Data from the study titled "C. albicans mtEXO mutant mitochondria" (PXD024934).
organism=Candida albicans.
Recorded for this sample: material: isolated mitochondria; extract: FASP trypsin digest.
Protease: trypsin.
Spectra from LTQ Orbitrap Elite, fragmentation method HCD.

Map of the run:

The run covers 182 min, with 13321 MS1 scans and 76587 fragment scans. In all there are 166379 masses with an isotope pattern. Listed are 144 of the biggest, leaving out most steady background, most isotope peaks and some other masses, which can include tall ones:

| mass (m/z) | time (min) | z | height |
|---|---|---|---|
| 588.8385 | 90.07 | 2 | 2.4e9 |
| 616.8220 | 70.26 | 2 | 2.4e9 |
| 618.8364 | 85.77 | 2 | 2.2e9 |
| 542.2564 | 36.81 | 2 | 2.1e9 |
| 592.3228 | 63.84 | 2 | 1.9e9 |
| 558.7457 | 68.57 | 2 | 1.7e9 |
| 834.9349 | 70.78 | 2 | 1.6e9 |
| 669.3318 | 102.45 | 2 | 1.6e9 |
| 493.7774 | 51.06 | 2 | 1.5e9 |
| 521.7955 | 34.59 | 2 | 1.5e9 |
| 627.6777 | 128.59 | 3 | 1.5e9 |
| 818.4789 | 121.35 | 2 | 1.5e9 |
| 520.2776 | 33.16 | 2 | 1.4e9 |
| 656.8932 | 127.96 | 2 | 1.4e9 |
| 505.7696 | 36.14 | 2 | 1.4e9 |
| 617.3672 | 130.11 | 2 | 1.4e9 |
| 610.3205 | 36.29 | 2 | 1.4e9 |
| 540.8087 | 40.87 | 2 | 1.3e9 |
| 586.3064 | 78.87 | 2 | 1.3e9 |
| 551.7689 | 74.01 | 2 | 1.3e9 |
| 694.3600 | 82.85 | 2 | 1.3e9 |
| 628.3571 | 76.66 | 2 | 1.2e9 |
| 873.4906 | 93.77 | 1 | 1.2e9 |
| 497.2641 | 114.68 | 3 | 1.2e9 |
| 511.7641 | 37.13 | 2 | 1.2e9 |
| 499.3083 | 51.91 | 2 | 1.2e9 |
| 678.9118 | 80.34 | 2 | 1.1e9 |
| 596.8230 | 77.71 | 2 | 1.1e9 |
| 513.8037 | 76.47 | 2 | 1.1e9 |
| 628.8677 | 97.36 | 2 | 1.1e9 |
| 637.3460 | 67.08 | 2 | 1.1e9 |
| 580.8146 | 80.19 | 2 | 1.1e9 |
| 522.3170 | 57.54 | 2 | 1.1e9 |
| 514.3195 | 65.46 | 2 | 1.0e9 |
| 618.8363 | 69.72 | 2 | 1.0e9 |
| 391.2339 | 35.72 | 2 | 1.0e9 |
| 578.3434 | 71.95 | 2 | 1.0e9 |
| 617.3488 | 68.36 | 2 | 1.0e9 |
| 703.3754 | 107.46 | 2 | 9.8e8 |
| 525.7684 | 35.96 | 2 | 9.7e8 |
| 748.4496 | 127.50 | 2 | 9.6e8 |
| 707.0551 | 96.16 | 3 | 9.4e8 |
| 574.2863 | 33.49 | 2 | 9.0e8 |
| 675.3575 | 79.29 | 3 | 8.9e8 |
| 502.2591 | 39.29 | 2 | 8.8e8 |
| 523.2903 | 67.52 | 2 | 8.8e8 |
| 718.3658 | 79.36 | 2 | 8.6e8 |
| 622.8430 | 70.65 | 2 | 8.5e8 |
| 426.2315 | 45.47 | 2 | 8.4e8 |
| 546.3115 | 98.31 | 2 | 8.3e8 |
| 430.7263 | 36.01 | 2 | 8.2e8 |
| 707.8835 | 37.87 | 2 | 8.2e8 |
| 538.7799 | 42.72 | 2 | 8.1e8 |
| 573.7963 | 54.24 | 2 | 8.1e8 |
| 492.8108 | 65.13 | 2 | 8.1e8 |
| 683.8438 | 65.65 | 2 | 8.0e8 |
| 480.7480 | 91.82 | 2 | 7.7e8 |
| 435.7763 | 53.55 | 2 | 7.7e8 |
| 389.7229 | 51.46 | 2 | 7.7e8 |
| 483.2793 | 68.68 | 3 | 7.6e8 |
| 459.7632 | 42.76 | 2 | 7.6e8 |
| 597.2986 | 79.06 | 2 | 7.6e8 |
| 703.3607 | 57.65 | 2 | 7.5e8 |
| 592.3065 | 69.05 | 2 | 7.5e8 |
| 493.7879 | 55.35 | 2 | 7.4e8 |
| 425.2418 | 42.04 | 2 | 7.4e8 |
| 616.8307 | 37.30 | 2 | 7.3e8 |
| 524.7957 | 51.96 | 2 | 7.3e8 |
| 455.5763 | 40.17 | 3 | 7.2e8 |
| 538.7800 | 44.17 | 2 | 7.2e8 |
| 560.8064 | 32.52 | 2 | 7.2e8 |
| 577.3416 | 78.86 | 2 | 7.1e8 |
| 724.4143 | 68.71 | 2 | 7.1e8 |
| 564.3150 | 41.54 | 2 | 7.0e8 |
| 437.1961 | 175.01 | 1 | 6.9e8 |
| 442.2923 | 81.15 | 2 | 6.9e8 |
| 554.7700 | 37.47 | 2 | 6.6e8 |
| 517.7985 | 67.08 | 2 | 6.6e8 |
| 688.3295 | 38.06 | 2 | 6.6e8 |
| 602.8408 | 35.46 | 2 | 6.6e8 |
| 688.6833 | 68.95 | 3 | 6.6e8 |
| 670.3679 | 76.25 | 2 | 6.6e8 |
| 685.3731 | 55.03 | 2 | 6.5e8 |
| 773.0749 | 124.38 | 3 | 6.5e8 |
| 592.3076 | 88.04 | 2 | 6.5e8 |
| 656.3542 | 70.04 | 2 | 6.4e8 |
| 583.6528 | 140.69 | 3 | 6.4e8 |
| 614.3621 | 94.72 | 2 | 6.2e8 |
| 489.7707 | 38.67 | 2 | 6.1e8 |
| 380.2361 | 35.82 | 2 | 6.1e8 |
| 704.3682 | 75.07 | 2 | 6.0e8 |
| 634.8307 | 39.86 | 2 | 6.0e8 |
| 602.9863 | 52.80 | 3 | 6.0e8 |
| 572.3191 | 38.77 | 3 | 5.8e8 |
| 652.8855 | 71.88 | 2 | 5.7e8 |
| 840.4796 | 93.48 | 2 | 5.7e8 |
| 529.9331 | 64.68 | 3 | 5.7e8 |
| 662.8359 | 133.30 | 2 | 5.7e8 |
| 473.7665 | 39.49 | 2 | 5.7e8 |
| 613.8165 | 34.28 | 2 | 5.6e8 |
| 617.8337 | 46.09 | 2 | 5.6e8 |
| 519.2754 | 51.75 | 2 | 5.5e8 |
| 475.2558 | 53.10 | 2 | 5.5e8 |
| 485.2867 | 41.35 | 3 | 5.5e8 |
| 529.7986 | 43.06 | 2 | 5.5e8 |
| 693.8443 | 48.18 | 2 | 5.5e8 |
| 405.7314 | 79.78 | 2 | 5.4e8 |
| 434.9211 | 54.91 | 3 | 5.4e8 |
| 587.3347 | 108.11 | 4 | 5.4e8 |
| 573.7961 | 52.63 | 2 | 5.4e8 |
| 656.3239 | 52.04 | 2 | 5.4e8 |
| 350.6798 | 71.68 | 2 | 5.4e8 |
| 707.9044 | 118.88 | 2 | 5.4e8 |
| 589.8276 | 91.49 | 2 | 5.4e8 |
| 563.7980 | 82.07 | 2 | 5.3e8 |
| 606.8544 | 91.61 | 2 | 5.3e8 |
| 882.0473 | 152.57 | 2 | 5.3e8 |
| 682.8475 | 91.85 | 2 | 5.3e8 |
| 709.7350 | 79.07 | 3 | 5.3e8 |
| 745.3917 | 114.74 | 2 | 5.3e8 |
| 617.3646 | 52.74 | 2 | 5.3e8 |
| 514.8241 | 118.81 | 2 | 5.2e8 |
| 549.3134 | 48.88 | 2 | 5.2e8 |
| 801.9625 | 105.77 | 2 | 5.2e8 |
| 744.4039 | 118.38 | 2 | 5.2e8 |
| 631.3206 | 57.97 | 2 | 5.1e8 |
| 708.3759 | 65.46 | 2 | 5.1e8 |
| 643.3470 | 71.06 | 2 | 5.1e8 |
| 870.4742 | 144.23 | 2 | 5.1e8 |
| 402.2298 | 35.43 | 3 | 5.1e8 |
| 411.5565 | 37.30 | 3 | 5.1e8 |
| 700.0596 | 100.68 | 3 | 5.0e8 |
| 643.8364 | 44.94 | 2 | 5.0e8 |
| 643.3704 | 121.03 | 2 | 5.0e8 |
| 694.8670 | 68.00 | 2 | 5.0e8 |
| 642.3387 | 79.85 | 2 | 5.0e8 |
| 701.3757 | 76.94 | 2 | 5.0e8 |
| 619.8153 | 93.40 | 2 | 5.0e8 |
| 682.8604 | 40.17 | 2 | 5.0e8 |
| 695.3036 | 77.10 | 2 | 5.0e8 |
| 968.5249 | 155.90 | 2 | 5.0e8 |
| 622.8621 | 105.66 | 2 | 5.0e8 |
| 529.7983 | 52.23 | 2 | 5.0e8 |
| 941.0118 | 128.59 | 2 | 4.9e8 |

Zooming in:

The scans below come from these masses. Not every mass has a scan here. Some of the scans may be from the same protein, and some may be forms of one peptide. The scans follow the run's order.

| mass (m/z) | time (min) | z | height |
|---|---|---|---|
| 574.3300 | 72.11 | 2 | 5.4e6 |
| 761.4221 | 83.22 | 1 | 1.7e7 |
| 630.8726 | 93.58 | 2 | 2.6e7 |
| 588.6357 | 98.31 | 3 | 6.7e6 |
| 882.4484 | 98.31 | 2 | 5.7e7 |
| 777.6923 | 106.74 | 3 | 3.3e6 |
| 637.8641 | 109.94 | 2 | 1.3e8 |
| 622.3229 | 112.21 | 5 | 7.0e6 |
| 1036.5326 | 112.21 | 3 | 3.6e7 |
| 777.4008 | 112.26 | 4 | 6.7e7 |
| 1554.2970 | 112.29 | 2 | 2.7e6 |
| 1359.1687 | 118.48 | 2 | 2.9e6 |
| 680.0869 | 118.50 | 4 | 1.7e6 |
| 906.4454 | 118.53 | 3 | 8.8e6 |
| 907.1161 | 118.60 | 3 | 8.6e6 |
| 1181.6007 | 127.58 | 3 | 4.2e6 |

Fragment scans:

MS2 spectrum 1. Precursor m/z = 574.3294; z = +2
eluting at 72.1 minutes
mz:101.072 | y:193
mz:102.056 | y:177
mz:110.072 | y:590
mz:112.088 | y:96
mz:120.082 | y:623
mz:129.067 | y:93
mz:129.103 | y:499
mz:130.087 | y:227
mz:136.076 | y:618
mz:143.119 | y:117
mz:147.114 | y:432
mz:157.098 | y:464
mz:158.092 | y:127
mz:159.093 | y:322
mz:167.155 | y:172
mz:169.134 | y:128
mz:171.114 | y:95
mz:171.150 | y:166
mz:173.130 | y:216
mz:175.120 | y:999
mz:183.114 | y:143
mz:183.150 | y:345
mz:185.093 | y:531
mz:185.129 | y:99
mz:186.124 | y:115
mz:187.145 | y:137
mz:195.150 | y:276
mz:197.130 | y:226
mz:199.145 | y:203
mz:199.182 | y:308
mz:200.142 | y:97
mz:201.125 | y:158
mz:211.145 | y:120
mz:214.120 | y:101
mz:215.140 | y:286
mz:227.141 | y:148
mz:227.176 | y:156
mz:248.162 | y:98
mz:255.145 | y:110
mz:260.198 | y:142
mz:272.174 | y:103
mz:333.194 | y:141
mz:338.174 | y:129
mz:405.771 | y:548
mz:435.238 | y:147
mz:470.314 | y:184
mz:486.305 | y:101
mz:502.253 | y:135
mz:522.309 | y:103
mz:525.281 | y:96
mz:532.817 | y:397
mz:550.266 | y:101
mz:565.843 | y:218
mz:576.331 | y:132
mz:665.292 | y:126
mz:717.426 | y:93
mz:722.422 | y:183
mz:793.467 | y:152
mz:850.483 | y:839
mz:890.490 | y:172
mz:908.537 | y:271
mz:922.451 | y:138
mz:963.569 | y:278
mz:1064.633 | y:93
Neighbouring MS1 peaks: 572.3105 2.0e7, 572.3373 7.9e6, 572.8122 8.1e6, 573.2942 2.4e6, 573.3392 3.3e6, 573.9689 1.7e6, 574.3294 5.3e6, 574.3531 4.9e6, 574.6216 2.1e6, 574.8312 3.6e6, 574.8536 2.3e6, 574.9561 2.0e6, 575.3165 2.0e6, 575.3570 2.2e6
Ranked matches: {"SPIGATVYLAR": 0.99}
Explained peaks:
- 175.120: y1
- 850.483: y8
- 136.076: imm(Y)
- 185.093: b2
- 157.098: a2
- 963.569: y9
- 722.422: y6
- 793.467: y7
- 158.092: y1-NH3
- 522.309: y4
- 112.088: imm(R-NH3)

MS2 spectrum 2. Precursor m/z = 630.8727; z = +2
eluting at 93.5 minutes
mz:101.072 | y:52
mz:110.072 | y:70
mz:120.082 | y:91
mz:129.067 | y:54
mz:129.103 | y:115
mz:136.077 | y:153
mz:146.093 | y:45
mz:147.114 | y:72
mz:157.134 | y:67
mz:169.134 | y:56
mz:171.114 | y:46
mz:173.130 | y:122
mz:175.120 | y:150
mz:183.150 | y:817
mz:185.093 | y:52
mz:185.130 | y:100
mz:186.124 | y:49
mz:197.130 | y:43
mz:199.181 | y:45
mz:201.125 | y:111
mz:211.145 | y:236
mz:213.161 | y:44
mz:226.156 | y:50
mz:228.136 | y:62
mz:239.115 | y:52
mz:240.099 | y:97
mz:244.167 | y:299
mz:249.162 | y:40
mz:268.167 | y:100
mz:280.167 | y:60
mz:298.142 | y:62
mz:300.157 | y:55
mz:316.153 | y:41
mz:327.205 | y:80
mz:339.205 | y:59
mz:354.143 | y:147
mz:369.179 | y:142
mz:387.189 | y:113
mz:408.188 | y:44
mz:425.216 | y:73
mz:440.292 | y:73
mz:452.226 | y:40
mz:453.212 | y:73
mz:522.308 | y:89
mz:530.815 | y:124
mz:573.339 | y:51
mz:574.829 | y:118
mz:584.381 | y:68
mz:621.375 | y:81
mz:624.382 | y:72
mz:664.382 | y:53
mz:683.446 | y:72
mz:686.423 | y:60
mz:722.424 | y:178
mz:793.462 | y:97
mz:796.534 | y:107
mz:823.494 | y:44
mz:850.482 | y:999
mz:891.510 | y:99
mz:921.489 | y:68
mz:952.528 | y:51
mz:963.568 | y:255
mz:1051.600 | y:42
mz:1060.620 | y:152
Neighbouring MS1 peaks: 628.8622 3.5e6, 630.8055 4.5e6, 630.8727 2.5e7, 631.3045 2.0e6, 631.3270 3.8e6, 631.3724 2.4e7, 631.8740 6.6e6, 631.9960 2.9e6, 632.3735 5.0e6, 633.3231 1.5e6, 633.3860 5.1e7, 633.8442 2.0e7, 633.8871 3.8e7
Relative to scan 1, the neutral mass is about 113.09 Da heavier. The peaks in common include that scan's y1, y4, y6, y7, y8 and y9.
Ranked matches: {"LSPIGATVYLAR": 0.99}
Explained peaks:
- 850.482: y8
- 963.568: y9
- 722.424: y6
- 136.077: imm(Y)
- 1060.620: y10
- 175.120: y1
- 530.815: y10²⁺
- 173.130: a2
- 201.125: b2
- 268.167: int. PIG
- 793.462: y7
- 522.308: y4
- 621.375: y5
- 280.167: b3-H2O
- 339.205: int. PIGA

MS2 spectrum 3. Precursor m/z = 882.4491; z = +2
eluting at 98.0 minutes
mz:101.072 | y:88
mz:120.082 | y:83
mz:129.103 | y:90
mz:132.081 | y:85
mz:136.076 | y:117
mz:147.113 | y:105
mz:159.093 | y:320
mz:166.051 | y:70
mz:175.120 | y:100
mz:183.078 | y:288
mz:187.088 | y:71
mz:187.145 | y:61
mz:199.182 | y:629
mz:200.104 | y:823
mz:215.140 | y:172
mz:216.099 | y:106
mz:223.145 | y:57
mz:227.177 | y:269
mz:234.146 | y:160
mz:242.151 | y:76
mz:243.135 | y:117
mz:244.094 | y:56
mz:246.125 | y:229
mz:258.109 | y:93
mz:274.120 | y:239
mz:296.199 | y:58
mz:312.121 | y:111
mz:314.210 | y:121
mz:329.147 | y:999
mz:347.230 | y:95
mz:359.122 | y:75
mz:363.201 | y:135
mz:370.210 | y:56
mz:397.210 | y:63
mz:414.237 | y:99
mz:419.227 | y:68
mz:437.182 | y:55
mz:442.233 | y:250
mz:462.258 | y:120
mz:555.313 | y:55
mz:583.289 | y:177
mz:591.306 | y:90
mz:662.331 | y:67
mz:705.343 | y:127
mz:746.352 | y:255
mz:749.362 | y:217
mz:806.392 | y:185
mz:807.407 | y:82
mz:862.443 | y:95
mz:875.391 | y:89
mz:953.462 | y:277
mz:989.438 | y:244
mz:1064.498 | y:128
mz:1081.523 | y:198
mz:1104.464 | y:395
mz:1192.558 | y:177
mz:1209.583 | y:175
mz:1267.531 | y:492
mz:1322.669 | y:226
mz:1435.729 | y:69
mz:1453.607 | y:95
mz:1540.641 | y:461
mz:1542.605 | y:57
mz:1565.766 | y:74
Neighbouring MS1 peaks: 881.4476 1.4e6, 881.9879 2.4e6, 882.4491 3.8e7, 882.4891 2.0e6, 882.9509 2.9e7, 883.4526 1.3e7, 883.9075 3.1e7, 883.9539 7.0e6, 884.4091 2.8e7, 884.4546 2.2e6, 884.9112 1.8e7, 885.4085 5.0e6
Ranked matches: {"AQEILQQFTNEDLSK": 0.99}
Explained peaks:
- 329.147: b3
- 200.104: b2
- 199.182: int. IL-CO
- 183.078: b2-NH3
- 953.462: y8
- 227.177: int. IL
- 442.233: b4
- 1322.669: y11
- 1081.523: y9
- 806.392: y7
- 1192.558: y10-NH3
- 1209.583: y10
- 215.140: int. EI-CO
- 234.146: y2
- 1064.498: y9-NH3
- 705.343: y6
- 462.258: y4
- 243.135: int. EI
- 312.121: b3-NH3
- 216.099: int. TN
- 147.113: y1
- 414.237: a4
- 347.230: y3
- 258.109: int. QE
- 129.103: y1-H2O
- 591.306: y5
- 101.072: imm(Q)
- 120.082: imm(F)
- 242.151: int. LQ
- 359.122: int. NED
- 244.094: int. NE
- 370.210: int. LQQ
- 555.313: b5

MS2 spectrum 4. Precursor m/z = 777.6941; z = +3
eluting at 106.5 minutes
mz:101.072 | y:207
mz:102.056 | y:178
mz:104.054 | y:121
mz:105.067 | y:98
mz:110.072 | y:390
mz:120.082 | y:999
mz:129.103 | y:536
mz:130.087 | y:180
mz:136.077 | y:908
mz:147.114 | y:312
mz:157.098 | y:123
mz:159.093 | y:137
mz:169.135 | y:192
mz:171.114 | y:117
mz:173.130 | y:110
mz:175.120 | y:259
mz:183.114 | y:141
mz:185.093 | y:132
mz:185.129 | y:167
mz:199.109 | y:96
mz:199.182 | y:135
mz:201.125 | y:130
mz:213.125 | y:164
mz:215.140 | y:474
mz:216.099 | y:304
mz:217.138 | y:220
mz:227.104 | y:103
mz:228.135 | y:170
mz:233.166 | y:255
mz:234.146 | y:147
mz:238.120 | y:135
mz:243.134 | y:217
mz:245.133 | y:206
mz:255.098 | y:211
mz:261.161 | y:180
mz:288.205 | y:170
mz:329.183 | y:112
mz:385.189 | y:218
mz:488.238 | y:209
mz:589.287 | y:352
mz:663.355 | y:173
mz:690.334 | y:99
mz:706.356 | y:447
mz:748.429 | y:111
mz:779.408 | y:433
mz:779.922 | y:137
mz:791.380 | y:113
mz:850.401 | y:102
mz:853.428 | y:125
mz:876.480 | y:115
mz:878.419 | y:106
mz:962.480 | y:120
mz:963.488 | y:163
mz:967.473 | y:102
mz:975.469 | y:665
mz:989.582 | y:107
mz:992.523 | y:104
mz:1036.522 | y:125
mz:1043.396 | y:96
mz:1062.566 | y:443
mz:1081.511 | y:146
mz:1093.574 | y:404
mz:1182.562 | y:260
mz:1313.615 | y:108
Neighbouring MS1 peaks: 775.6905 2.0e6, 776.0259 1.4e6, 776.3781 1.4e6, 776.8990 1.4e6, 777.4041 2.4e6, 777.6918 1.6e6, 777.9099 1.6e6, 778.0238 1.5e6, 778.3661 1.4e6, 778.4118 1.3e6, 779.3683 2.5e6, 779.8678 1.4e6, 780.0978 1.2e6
Ranked matches: {"SGYTGEDGFELSIPSTTPEESK": 0.90}
Explained peaks:
- 120.082: imm(F)
- 136.077: imm(Y)
- 975.469: y9
- 129.103: y1-H2O
- 589.287: y5
- 147.114: y1
- 488.238: y9²⁺
- 130.087: y1-NH3
- 102.056: imm(E)
- 234.146: y2
- 791.380: y7
- 878.419: y8
- 690.334: y6
- 1043.396: b10

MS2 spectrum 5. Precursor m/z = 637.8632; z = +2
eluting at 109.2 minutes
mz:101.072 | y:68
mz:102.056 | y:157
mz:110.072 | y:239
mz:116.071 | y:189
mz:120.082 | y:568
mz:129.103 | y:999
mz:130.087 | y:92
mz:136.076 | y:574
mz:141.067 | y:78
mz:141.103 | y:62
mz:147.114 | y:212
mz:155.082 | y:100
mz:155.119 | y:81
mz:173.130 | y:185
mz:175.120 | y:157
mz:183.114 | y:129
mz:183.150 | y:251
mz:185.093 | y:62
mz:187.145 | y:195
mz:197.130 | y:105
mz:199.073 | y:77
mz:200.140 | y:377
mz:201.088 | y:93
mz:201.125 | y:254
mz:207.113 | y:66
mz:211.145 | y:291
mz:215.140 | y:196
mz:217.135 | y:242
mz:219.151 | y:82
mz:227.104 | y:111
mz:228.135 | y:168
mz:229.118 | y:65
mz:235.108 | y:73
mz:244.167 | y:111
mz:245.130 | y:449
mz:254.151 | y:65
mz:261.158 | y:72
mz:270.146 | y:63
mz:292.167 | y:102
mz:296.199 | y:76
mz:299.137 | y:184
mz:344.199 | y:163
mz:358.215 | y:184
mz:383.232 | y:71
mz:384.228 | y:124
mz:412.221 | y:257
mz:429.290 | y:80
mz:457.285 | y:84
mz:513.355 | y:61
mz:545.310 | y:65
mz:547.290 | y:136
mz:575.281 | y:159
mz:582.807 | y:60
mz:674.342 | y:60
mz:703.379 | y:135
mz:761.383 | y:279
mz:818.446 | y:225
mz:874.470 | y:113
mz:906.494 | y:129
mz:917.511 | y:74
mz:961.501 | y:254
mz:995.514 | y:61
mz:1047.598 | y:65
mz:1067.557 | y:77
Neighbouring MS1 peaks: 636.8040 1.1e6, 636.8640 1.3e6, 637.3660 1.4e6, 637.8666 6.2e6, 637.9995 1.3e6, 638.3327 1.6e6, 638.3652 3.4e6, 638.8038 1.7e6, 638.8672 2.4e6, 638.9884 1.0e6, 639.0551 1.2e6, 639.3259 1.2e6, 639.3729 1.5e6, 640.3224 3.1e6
Ranked matches: {"LPFVPSNLYKP": 0.99}
Explained peaks:
- 136.076: imm(Y)
- 120.082: imm(F)
- 211.145: b2
- 412.221: int. PSNL
- 183.150: a2
- 818.446: y7
- 116.071: y1
- 299.137: int. PSN
- 358.215: b3
- 344.199: int. PFV
- 703.379: y6-H2O
- 244.167: y2
- 457.285: b4
- 429.290: a4
- 917.511: y8

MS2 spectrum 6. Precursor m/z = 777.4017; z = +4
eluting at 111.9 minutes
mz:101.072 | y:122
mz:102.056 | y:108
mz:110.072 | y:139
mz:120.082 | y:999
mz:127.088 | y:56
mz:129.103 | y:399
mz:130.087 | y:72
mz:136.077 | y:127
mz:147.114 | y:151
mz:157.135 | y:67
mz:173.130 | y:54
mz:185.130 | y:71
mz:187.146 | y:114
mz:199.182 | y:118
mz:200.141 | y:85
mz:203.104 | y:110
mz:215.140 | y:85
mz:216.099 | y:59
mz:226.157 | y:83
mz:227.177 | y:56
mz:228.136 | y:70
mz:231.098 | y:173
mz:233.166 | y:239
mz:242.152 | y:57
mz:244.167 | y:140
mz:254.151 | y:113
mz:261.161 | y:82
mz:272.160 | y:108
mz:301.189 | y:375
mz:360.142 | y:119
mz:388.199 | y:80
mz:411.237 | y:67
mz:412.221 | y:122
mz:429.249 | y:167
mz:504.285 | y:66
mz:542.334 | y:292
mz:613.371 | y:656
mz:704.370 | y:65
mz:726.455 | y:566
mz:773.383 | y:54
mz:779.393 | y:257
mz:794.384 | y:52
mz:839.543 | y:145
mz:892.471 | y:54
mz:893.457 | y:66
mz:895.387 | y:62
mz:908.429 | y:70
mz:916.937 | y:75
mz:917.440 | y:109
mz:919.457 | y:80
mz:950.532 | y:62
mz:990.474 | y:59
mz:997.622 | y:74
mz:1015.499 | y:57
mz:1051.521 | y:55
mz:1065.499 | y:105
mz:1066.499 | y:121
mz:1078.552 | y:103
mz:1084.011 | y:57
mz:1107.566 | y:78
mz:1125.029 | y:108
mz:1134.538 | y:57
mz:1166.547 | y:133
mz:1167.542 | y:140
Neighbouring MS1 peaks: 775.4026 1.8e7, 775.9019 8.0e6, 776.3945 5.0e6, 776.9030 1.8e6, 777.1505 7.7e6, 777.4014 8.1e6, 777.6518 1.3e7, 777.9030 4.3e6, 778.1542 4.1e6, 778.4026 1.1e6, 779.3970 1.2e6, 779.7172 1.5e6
Ranked matches: {"FIKDEASQFNSVNHNTFEGTLLAIQGPK with an M+1 precursor": 0.98}
Explained peaks:
- 120.082: imm(F)
- 613.371: y6
- 726.455: y7
- 129.103: y1-H2O
- 301.189: y3
- 542.334: y5
- 233.166: a2
- 429.249: y4
- 147.114: y1
- 839.543: y8
- 244.167: y2
- 110.072: imm(H)
- 101.072: imm(Q)
- 412.221: y4-NH3
- 199.182: int. LL-CO
- 187.146: int. TL-CO
- 254.151: int. GTL-H2O
- 917.440: b16²⁺ isotope
- 272.160: int. GTL
- 102.056: imm(E)
- 1125.029: b20-H2O²⁺
- 215.140: int. TL
- 226.157: y2-H2O
- 261.161: b2
- 919.457: b8
- 916.937: b16²⁺
- 130.087: y1-NH3
- 185.130: int. LA
- 908.429: b16-NH3²⁺
- 157.135: int. LA-CO
- 411.237: y4-H2O
- 504.285: b4
- 704.370: b6
- 216.099: int. SQ
- 990.474: b17²⁺
- 242.152: int. IQ
- 227.177: int. LL
- 773.383: b7-H2O

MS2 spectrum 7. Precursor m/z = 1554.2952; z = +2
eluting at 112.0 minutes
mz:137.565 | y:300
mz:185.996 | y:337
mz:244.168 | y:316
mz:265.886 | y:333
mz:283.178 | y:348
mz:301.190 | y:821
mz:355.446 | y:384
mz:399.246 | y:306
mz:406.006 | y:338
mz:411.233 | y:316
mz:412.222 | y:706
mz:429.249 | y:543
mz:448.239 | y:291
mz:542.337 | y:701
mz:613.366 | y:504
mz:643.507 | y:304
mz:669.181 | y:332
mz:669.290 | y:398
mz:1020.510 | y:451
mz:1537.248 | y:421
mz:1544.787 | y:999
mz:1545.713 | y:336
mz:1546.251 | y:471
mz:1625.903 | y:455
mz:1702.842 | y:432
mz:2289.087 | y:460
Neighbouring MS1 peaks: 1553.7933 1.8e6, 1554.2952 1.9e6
Ranked matches: {"FIKDEASQFNSVNHNTFEGTLLAIQGPK with an M+2 precursor": 0.55, "other": 0.45}
Explained peaks:
- 1544.787: prec-NH3²⁺
- 301.190: y3
- 412.222: y4-NH3
- 542.337: y5
- 429.249: y4
- 613.366: y6
- 1625.903: y15
- 283.178: y3-H2O
- 244.168: y2

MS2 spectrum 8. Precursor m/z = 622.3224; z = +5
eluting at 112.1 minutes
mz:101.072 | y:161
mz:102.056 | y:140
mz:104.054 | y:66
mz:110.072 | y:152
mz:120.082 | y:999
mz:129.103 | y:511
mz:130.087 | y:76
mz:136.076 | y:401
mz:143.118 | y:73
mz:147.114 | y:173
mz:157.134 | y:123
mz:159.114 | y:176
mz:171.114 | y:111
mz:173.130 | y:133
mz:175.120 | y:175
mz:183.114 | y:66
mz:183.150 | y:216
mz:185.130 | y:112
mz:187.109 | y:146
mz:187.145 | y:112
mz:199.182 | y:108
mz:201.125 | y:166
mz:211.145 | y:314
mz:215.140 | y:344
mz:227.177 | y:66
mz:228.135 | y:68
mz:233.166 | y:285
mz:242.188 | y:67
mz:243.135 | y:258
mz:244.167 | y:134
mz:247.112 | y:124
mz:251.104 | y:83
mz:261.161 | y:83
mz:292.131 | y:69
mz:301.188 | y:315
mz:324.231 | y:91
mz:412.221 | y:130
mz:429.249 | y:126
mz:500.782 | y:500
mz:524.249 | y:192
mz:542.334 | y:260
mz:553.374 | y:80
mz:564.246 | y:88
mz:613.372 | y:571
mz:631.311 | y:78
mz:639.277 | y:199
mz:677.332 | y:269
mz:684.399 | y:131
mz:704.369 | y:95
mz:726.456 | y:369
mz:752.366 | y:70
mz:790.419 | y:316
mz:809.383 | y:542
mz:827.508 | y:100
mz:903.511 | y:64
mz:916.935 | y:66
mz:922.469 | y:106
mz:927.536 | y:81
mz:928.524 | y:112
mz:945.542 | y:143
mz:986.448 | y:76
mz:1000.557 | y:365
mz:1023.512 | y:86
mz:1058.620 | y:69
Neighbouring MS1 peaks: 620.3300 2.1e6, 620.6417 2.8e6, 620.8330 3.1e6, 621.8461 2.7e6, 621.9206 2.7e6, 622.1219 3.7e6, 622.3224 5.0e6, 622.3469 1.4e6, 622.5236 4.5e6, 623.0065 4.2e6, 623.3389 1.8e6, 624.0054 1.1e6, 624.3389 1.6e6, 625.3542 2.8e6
Ranked matches: {"FIKDEASQFNSVNHNTFEGTLLAIQGPK with an M+2 precursor": 0.90}
Explained peaks:
- 120.082: imm(F)
- 613.372: y6
- 809.383: b14²⁺
- 129.103: y1-H2O
- 726.456: y7
- 301.188: y3
- 233.166: a2
- 542.334: y5
- 147.114: y1
- 101.072: imm(Q)
- 110.072: imm(H)
- 102.056: imm(E)
- 244.167: y2
- 412.221: y4-NH3
- 429.249: y4
- 704.369: b6
- 261.161: b2
- 130.087: y1-NH3
- 916.935: b16²⁺

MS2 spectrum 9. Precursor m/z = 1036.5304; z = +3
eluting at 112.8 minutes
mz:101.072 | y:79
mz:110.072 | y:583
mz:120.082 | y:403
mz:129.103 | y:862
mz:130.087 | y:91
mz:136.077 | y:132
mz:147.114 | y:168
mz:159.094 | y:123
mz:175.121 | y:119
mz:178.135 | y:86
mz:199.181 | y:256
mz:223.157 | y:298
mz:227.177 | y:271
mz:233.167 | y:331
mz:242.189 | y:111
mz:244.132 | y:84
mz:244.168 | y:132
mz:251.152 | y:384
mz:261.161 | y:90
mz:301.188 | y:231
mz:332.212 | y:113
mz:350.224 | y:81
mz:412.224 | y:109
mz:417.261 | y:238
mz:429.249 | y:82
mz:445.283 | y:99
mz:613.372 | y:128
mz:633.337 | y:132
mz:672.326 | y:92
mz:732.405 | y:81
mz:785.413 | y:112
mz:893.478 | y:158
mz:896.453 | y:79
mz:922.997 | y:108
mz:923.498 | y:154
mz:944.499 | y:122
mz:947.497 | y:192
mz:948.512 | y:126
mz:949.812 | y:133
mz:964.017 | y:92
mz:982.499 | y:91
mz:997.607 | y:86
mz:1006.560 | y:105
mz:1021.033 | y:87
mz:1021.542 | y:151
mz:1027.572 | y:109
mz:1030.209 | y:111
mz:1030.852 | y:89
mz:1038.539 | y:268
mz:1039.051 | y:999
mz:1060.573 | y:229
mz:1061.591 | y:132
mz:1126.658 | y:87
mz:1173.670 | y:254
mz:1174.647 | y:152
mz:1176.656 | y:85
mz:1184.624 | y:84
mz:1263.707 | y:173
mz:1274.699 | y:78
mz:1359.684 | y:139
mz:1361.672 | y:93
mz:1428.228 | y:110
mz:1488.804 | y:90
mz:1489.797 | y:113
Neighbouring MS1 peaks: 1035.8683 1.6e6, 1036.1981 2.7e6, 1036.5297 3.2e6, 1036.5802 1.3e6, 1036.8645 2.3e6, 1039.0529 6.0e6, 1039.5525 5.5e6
Ranked matches: {"FIKDEASQFNSVNHN[+0.9840]TFEGTLLAIQGPK with an M+1 precursor": 0.65, "FIKDEASQFNSVN[+0.9840]HNTFEGTLLAIQGPK with an M+1 precursor": 0.15, "FIKDEASQFN[+0.9840]SVNHNTFEGTLLAIQGPK with an M+1 precursor": 0.05}
Explained peaks, assuming the first:
- 129.103: y1-H2O
- 110.072: imm(H)
- 120.082: imm(F)
- 233.167: a2
- 301.188: y3
- 147.114: y1
- 1021.542: y19²⁺ isotope
- 1359.684: y25²⁺
- 633.337: b5
- 244.168: y2
- 613.372: y6
- 1489.797: y14
- 1030.209: prec-H2O³⁺
- 412.224: y4-NH3
- 964.017: y18²⁺
- 130.087: y1-NH3
- 261.161: b2
- 1021.033: y19²⁺
- 1126.658: y11
- 997.607: y10
- 244.132: b4-NH3²⁺
- 429.249: y4
- 101.072: imm(Q)

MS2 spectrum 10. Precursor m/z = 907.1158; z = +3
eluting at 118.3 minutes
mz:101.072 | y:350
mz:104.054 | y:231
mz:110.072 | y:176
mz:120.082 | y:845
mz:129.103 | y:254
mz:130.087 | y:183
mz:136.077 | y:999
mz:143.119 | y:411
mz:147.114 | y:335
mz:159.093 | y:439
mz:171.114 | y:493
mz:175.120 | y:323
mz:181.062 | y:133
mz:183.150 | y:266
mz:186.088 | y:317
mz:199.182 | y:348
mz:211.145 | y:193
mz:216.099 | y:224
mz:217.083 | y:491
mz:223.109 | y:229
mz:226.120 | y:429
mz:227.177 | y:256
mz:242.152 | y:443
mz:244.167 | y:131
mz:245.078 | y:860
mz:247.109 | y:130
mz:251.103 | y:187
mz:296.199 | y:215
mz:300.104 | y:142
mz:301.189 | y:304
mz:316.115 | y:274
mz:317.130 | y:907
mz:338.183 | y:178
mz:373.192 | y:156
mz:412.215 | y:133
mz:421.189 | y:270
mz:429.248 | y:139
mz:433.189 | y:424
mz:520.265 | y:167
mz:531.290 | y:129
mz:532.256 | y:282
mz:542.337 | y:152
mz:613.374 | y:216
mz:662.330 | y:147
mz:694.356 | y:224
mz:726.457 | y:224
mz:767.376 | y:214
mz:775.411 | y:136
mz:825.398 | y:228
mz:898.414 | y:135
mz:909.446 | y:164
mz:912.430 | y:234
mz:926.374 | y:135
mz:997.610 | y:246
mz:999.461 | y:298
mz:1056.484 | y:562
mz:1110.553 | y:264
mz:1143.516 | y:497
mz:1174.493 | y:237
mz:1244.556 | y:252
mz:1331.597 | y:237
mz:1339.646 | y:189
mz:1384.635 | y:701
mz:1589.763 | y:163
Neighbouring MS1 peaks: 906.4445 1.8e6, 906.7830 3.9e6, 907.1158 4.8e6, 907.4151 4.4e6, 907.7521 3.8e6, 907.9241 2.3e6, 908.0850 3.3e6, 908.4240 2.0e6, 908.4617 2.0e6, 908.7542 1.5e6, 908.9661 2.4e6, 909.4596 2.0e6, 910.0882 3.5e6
Ranked matches: {"DEASQFNSVNHNTFEGTLLAIQGPK with an M+2 precursor": 0.80, "other": 0.20}
Explained peaks:
- 245.078: b2
- 120.082: imm(F)
- 217.083: a2
- 101.072: imm(Q)
- 147.114: y1
- 301.189: y3
- 316.115: b3
- 129.103: y1-H2O
- 997.610: y10
- 726.457: y7
- 613.374: y6
- 130.087: y1-NH3
- 110.072: imm(H)
- 542.337: y5
- 429.248: y4
- 244.167: y2

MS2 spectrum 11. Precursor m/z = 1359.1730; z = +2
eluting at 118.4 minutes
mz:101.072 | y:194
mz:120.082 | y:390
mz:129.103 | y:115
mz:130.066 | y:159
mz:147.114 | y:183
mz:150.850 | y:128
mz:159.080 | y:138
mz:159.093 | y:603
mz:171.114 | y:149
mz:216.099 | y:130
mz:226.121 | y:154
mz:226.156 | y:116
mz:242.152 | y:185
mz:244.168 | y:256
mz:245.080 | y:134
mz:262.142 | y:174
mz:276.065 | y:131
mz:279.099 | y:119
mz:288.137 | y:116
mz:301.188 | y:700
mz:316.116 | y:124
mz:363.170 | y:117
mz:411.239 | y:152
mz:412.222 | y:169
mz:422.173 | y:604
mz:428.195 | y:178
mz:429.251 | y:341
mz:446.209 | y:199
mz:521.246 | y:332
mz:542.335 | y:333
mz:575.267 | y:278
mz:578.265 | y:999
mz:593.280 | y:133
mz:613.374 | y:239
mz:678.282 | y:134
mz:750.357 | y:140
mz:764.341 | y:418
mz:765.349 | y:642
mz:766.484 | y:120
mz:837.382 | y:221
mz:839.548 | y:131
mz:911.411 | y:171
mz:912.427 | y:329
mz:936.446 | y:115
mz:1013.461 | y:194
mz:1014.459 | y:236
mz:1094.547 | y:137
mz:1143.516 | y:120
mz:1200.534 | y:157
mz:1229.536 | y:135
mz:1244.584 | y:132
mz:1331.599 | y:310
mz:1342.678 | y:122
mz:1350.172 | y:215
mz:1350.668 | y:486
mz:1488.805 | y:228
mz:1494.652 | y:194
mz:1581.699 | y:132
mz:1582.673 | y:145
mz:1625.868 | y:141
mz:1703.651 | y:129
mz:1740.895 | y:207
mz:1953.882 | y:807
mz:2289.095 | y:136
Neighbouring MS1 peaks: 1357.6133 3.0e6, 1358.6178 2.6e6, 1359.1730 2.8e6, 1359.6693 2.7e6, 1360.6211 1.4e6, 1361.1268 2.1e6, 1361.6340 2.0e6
Ranked matches: {"DEASQFNSVNHNTFEGTLLAIQGPK": 0.99}
Explained peaks:
- 301.188: y3
- 1350.668: prec-NH3²⁺
- 120.082: imm(F)
- 429.251: y4
- 542.335: y5
- 244.168: y2
- 613.374: y6
- 1488.805: y14
- 1350.172: prec-H2O²⁺
- 101.072: imm(Q)
- 147.114: y1
- 412.222: y4-NH3
- 411.239: y4-H2O
- 1625.868: y15
- 2289.095: b21
- 1229.536: b11
- 678.282: b6
- 245.080: b2
- 839.548: y8
- 316.116: b3
- 363.170: int. SQF
- 226.156: y2-H2O
- 129.103: y1-H2O

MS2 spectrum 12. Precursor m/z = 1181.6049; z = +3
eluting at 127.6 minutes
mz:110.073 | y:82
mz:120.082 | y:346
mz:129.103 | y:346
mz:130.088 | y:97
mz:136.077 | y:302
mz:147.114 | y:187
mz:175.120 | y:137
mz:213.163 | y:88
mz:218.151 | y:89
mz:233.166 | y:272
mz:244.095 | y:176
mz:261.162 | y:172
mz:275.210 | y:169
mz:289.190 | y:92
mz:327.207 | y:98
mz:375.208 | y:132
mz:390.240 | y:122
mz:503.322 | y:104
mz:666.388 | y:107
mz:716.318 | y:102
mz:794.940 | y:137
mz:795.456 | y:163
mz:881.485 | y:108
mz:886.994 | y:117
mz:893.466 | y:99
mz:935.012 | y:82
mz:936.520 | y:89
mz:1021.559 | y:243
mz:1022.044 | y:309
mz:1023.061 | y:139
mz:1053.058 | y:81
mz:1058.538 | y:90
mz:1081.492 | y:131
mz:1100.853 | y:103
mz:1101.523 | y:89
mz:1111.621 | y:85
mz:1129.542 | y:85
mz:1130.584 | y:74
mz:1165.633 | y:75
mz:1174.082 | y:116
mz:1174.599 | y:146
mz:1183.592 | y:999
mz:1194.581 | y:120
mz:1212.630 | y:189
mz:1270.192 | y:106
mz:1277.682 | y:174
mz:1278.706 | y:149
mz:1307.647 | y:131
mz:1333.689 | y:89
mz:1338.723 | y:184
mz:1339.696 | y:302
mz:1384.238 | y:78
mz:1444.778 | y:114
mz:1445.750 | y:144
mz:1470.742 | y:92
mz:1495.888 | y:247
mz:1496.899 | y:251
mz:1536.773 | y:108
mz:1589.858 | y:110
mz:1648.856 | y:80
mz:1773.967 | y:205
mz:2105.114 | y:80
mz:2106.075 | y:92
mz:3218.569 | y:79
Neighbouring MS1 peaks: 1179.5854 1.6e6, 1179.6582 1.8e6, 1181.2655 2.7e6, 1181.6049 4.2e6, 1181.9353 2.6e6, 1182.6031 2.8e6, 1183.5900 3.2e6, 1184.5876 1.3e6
Ranked matches: {"IFNEDGTVEIGYVTSGSPSPTLGGNIAQAYIDKK with an M+1 precursor": 0.90}
Explained peaks:
- 120.082: imm(F)
- 129.103: y1-H2O
- 136.077: imm(Y)
- 233.166: a2
- 1212.630: y24²⁺
- 147.114: y1
- 1277.682: y12
- 261.162: b2
- 275.210: y2
- 794.940: y15²⁺
- 375.208: b3
- 390.240: y3
- 886.994: y17²⁺
- 666.388: y5
- 503.322: y4
- 130.088: y1-NH3
- 1333.689: y26²⁺
- 936.520: y8
- 1101.523: b10-NH3
- 1053.058: y21²⁺
- 2105.114: y21

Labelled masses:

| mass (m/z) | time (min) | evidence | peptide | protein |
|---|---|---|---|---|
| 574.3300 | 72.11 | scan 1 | SPIGATVYLAR | GCV1 |
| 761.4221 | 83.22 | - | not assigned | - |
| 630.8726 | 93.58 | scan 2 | LSPIGATVYLAR | GCV1 |
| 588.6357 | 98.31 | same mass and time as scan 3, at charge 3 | AQEILQQFTNEDLSK | GCV1 |
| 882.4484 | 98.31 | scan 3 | AQEILQQFTNEDLSK | GCV1 |
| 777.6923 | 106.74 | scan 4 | SGYTGEDGFELSIPSTTPEESK | GCV1 |
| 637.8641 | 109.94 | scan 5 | LPFVPSNLYKP | GCV1 |
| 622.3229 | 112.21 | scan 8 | FIKDEASQFNSVNHNTFEGTLLAIQGPK with an M+2 precursor | GCV1 |
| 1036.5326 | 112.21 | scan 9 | FIKDEASQFNSVNHN[+0.9840]TFEGTLLAIQGPK with an M+1 precursor (uncertain) | GCV1 |
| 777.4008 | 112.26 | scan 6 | FIKDEASQFNSVNHNTFEGTLLAIQGPK with an M+1 precursor | GCV1 |
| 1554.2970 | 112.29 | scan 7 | FIKDEASQFNSVNHNTFEGTLLAIQGPK with an M+2 precursor (uncertain) | GCV1, if the peptide is right |
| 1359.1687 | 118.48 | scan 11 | DEASQFNSVNHNTFEGTLLAIQGPK | GCV1 |
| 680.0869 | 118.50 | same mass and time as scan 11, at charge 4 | DEASQFNSVNHNTFEGTLLAIQGPK | GCV1 |
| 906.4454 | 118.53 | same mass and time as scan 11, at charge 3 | DEASQFNSVNHNTFEGTLLAIQGPK | GCV1 |
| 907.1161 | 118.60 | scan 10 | DEASQFNSVNHNTFEGTLLAIQGPK with an M+2 precursor (uncertain) | GCV1, if the peptide is right |
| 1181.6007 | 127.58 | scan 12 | IFNEDGTVEIGYVTSGSPSPTLGGNIAQAYIDKK with an M+1 precursor | GCV1 |

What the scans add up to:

- Scans 1, 2, 3, 4, 5, 6, 8, 9, 11 and 12: 8 peptides of Aminomethyltransferase (GCV1, A0A1D8PPW9). These scans cover residues 139-181, 192-225, 328-361 and 384-394 of its 394 residues. Scans 7 and 10 may belong here too.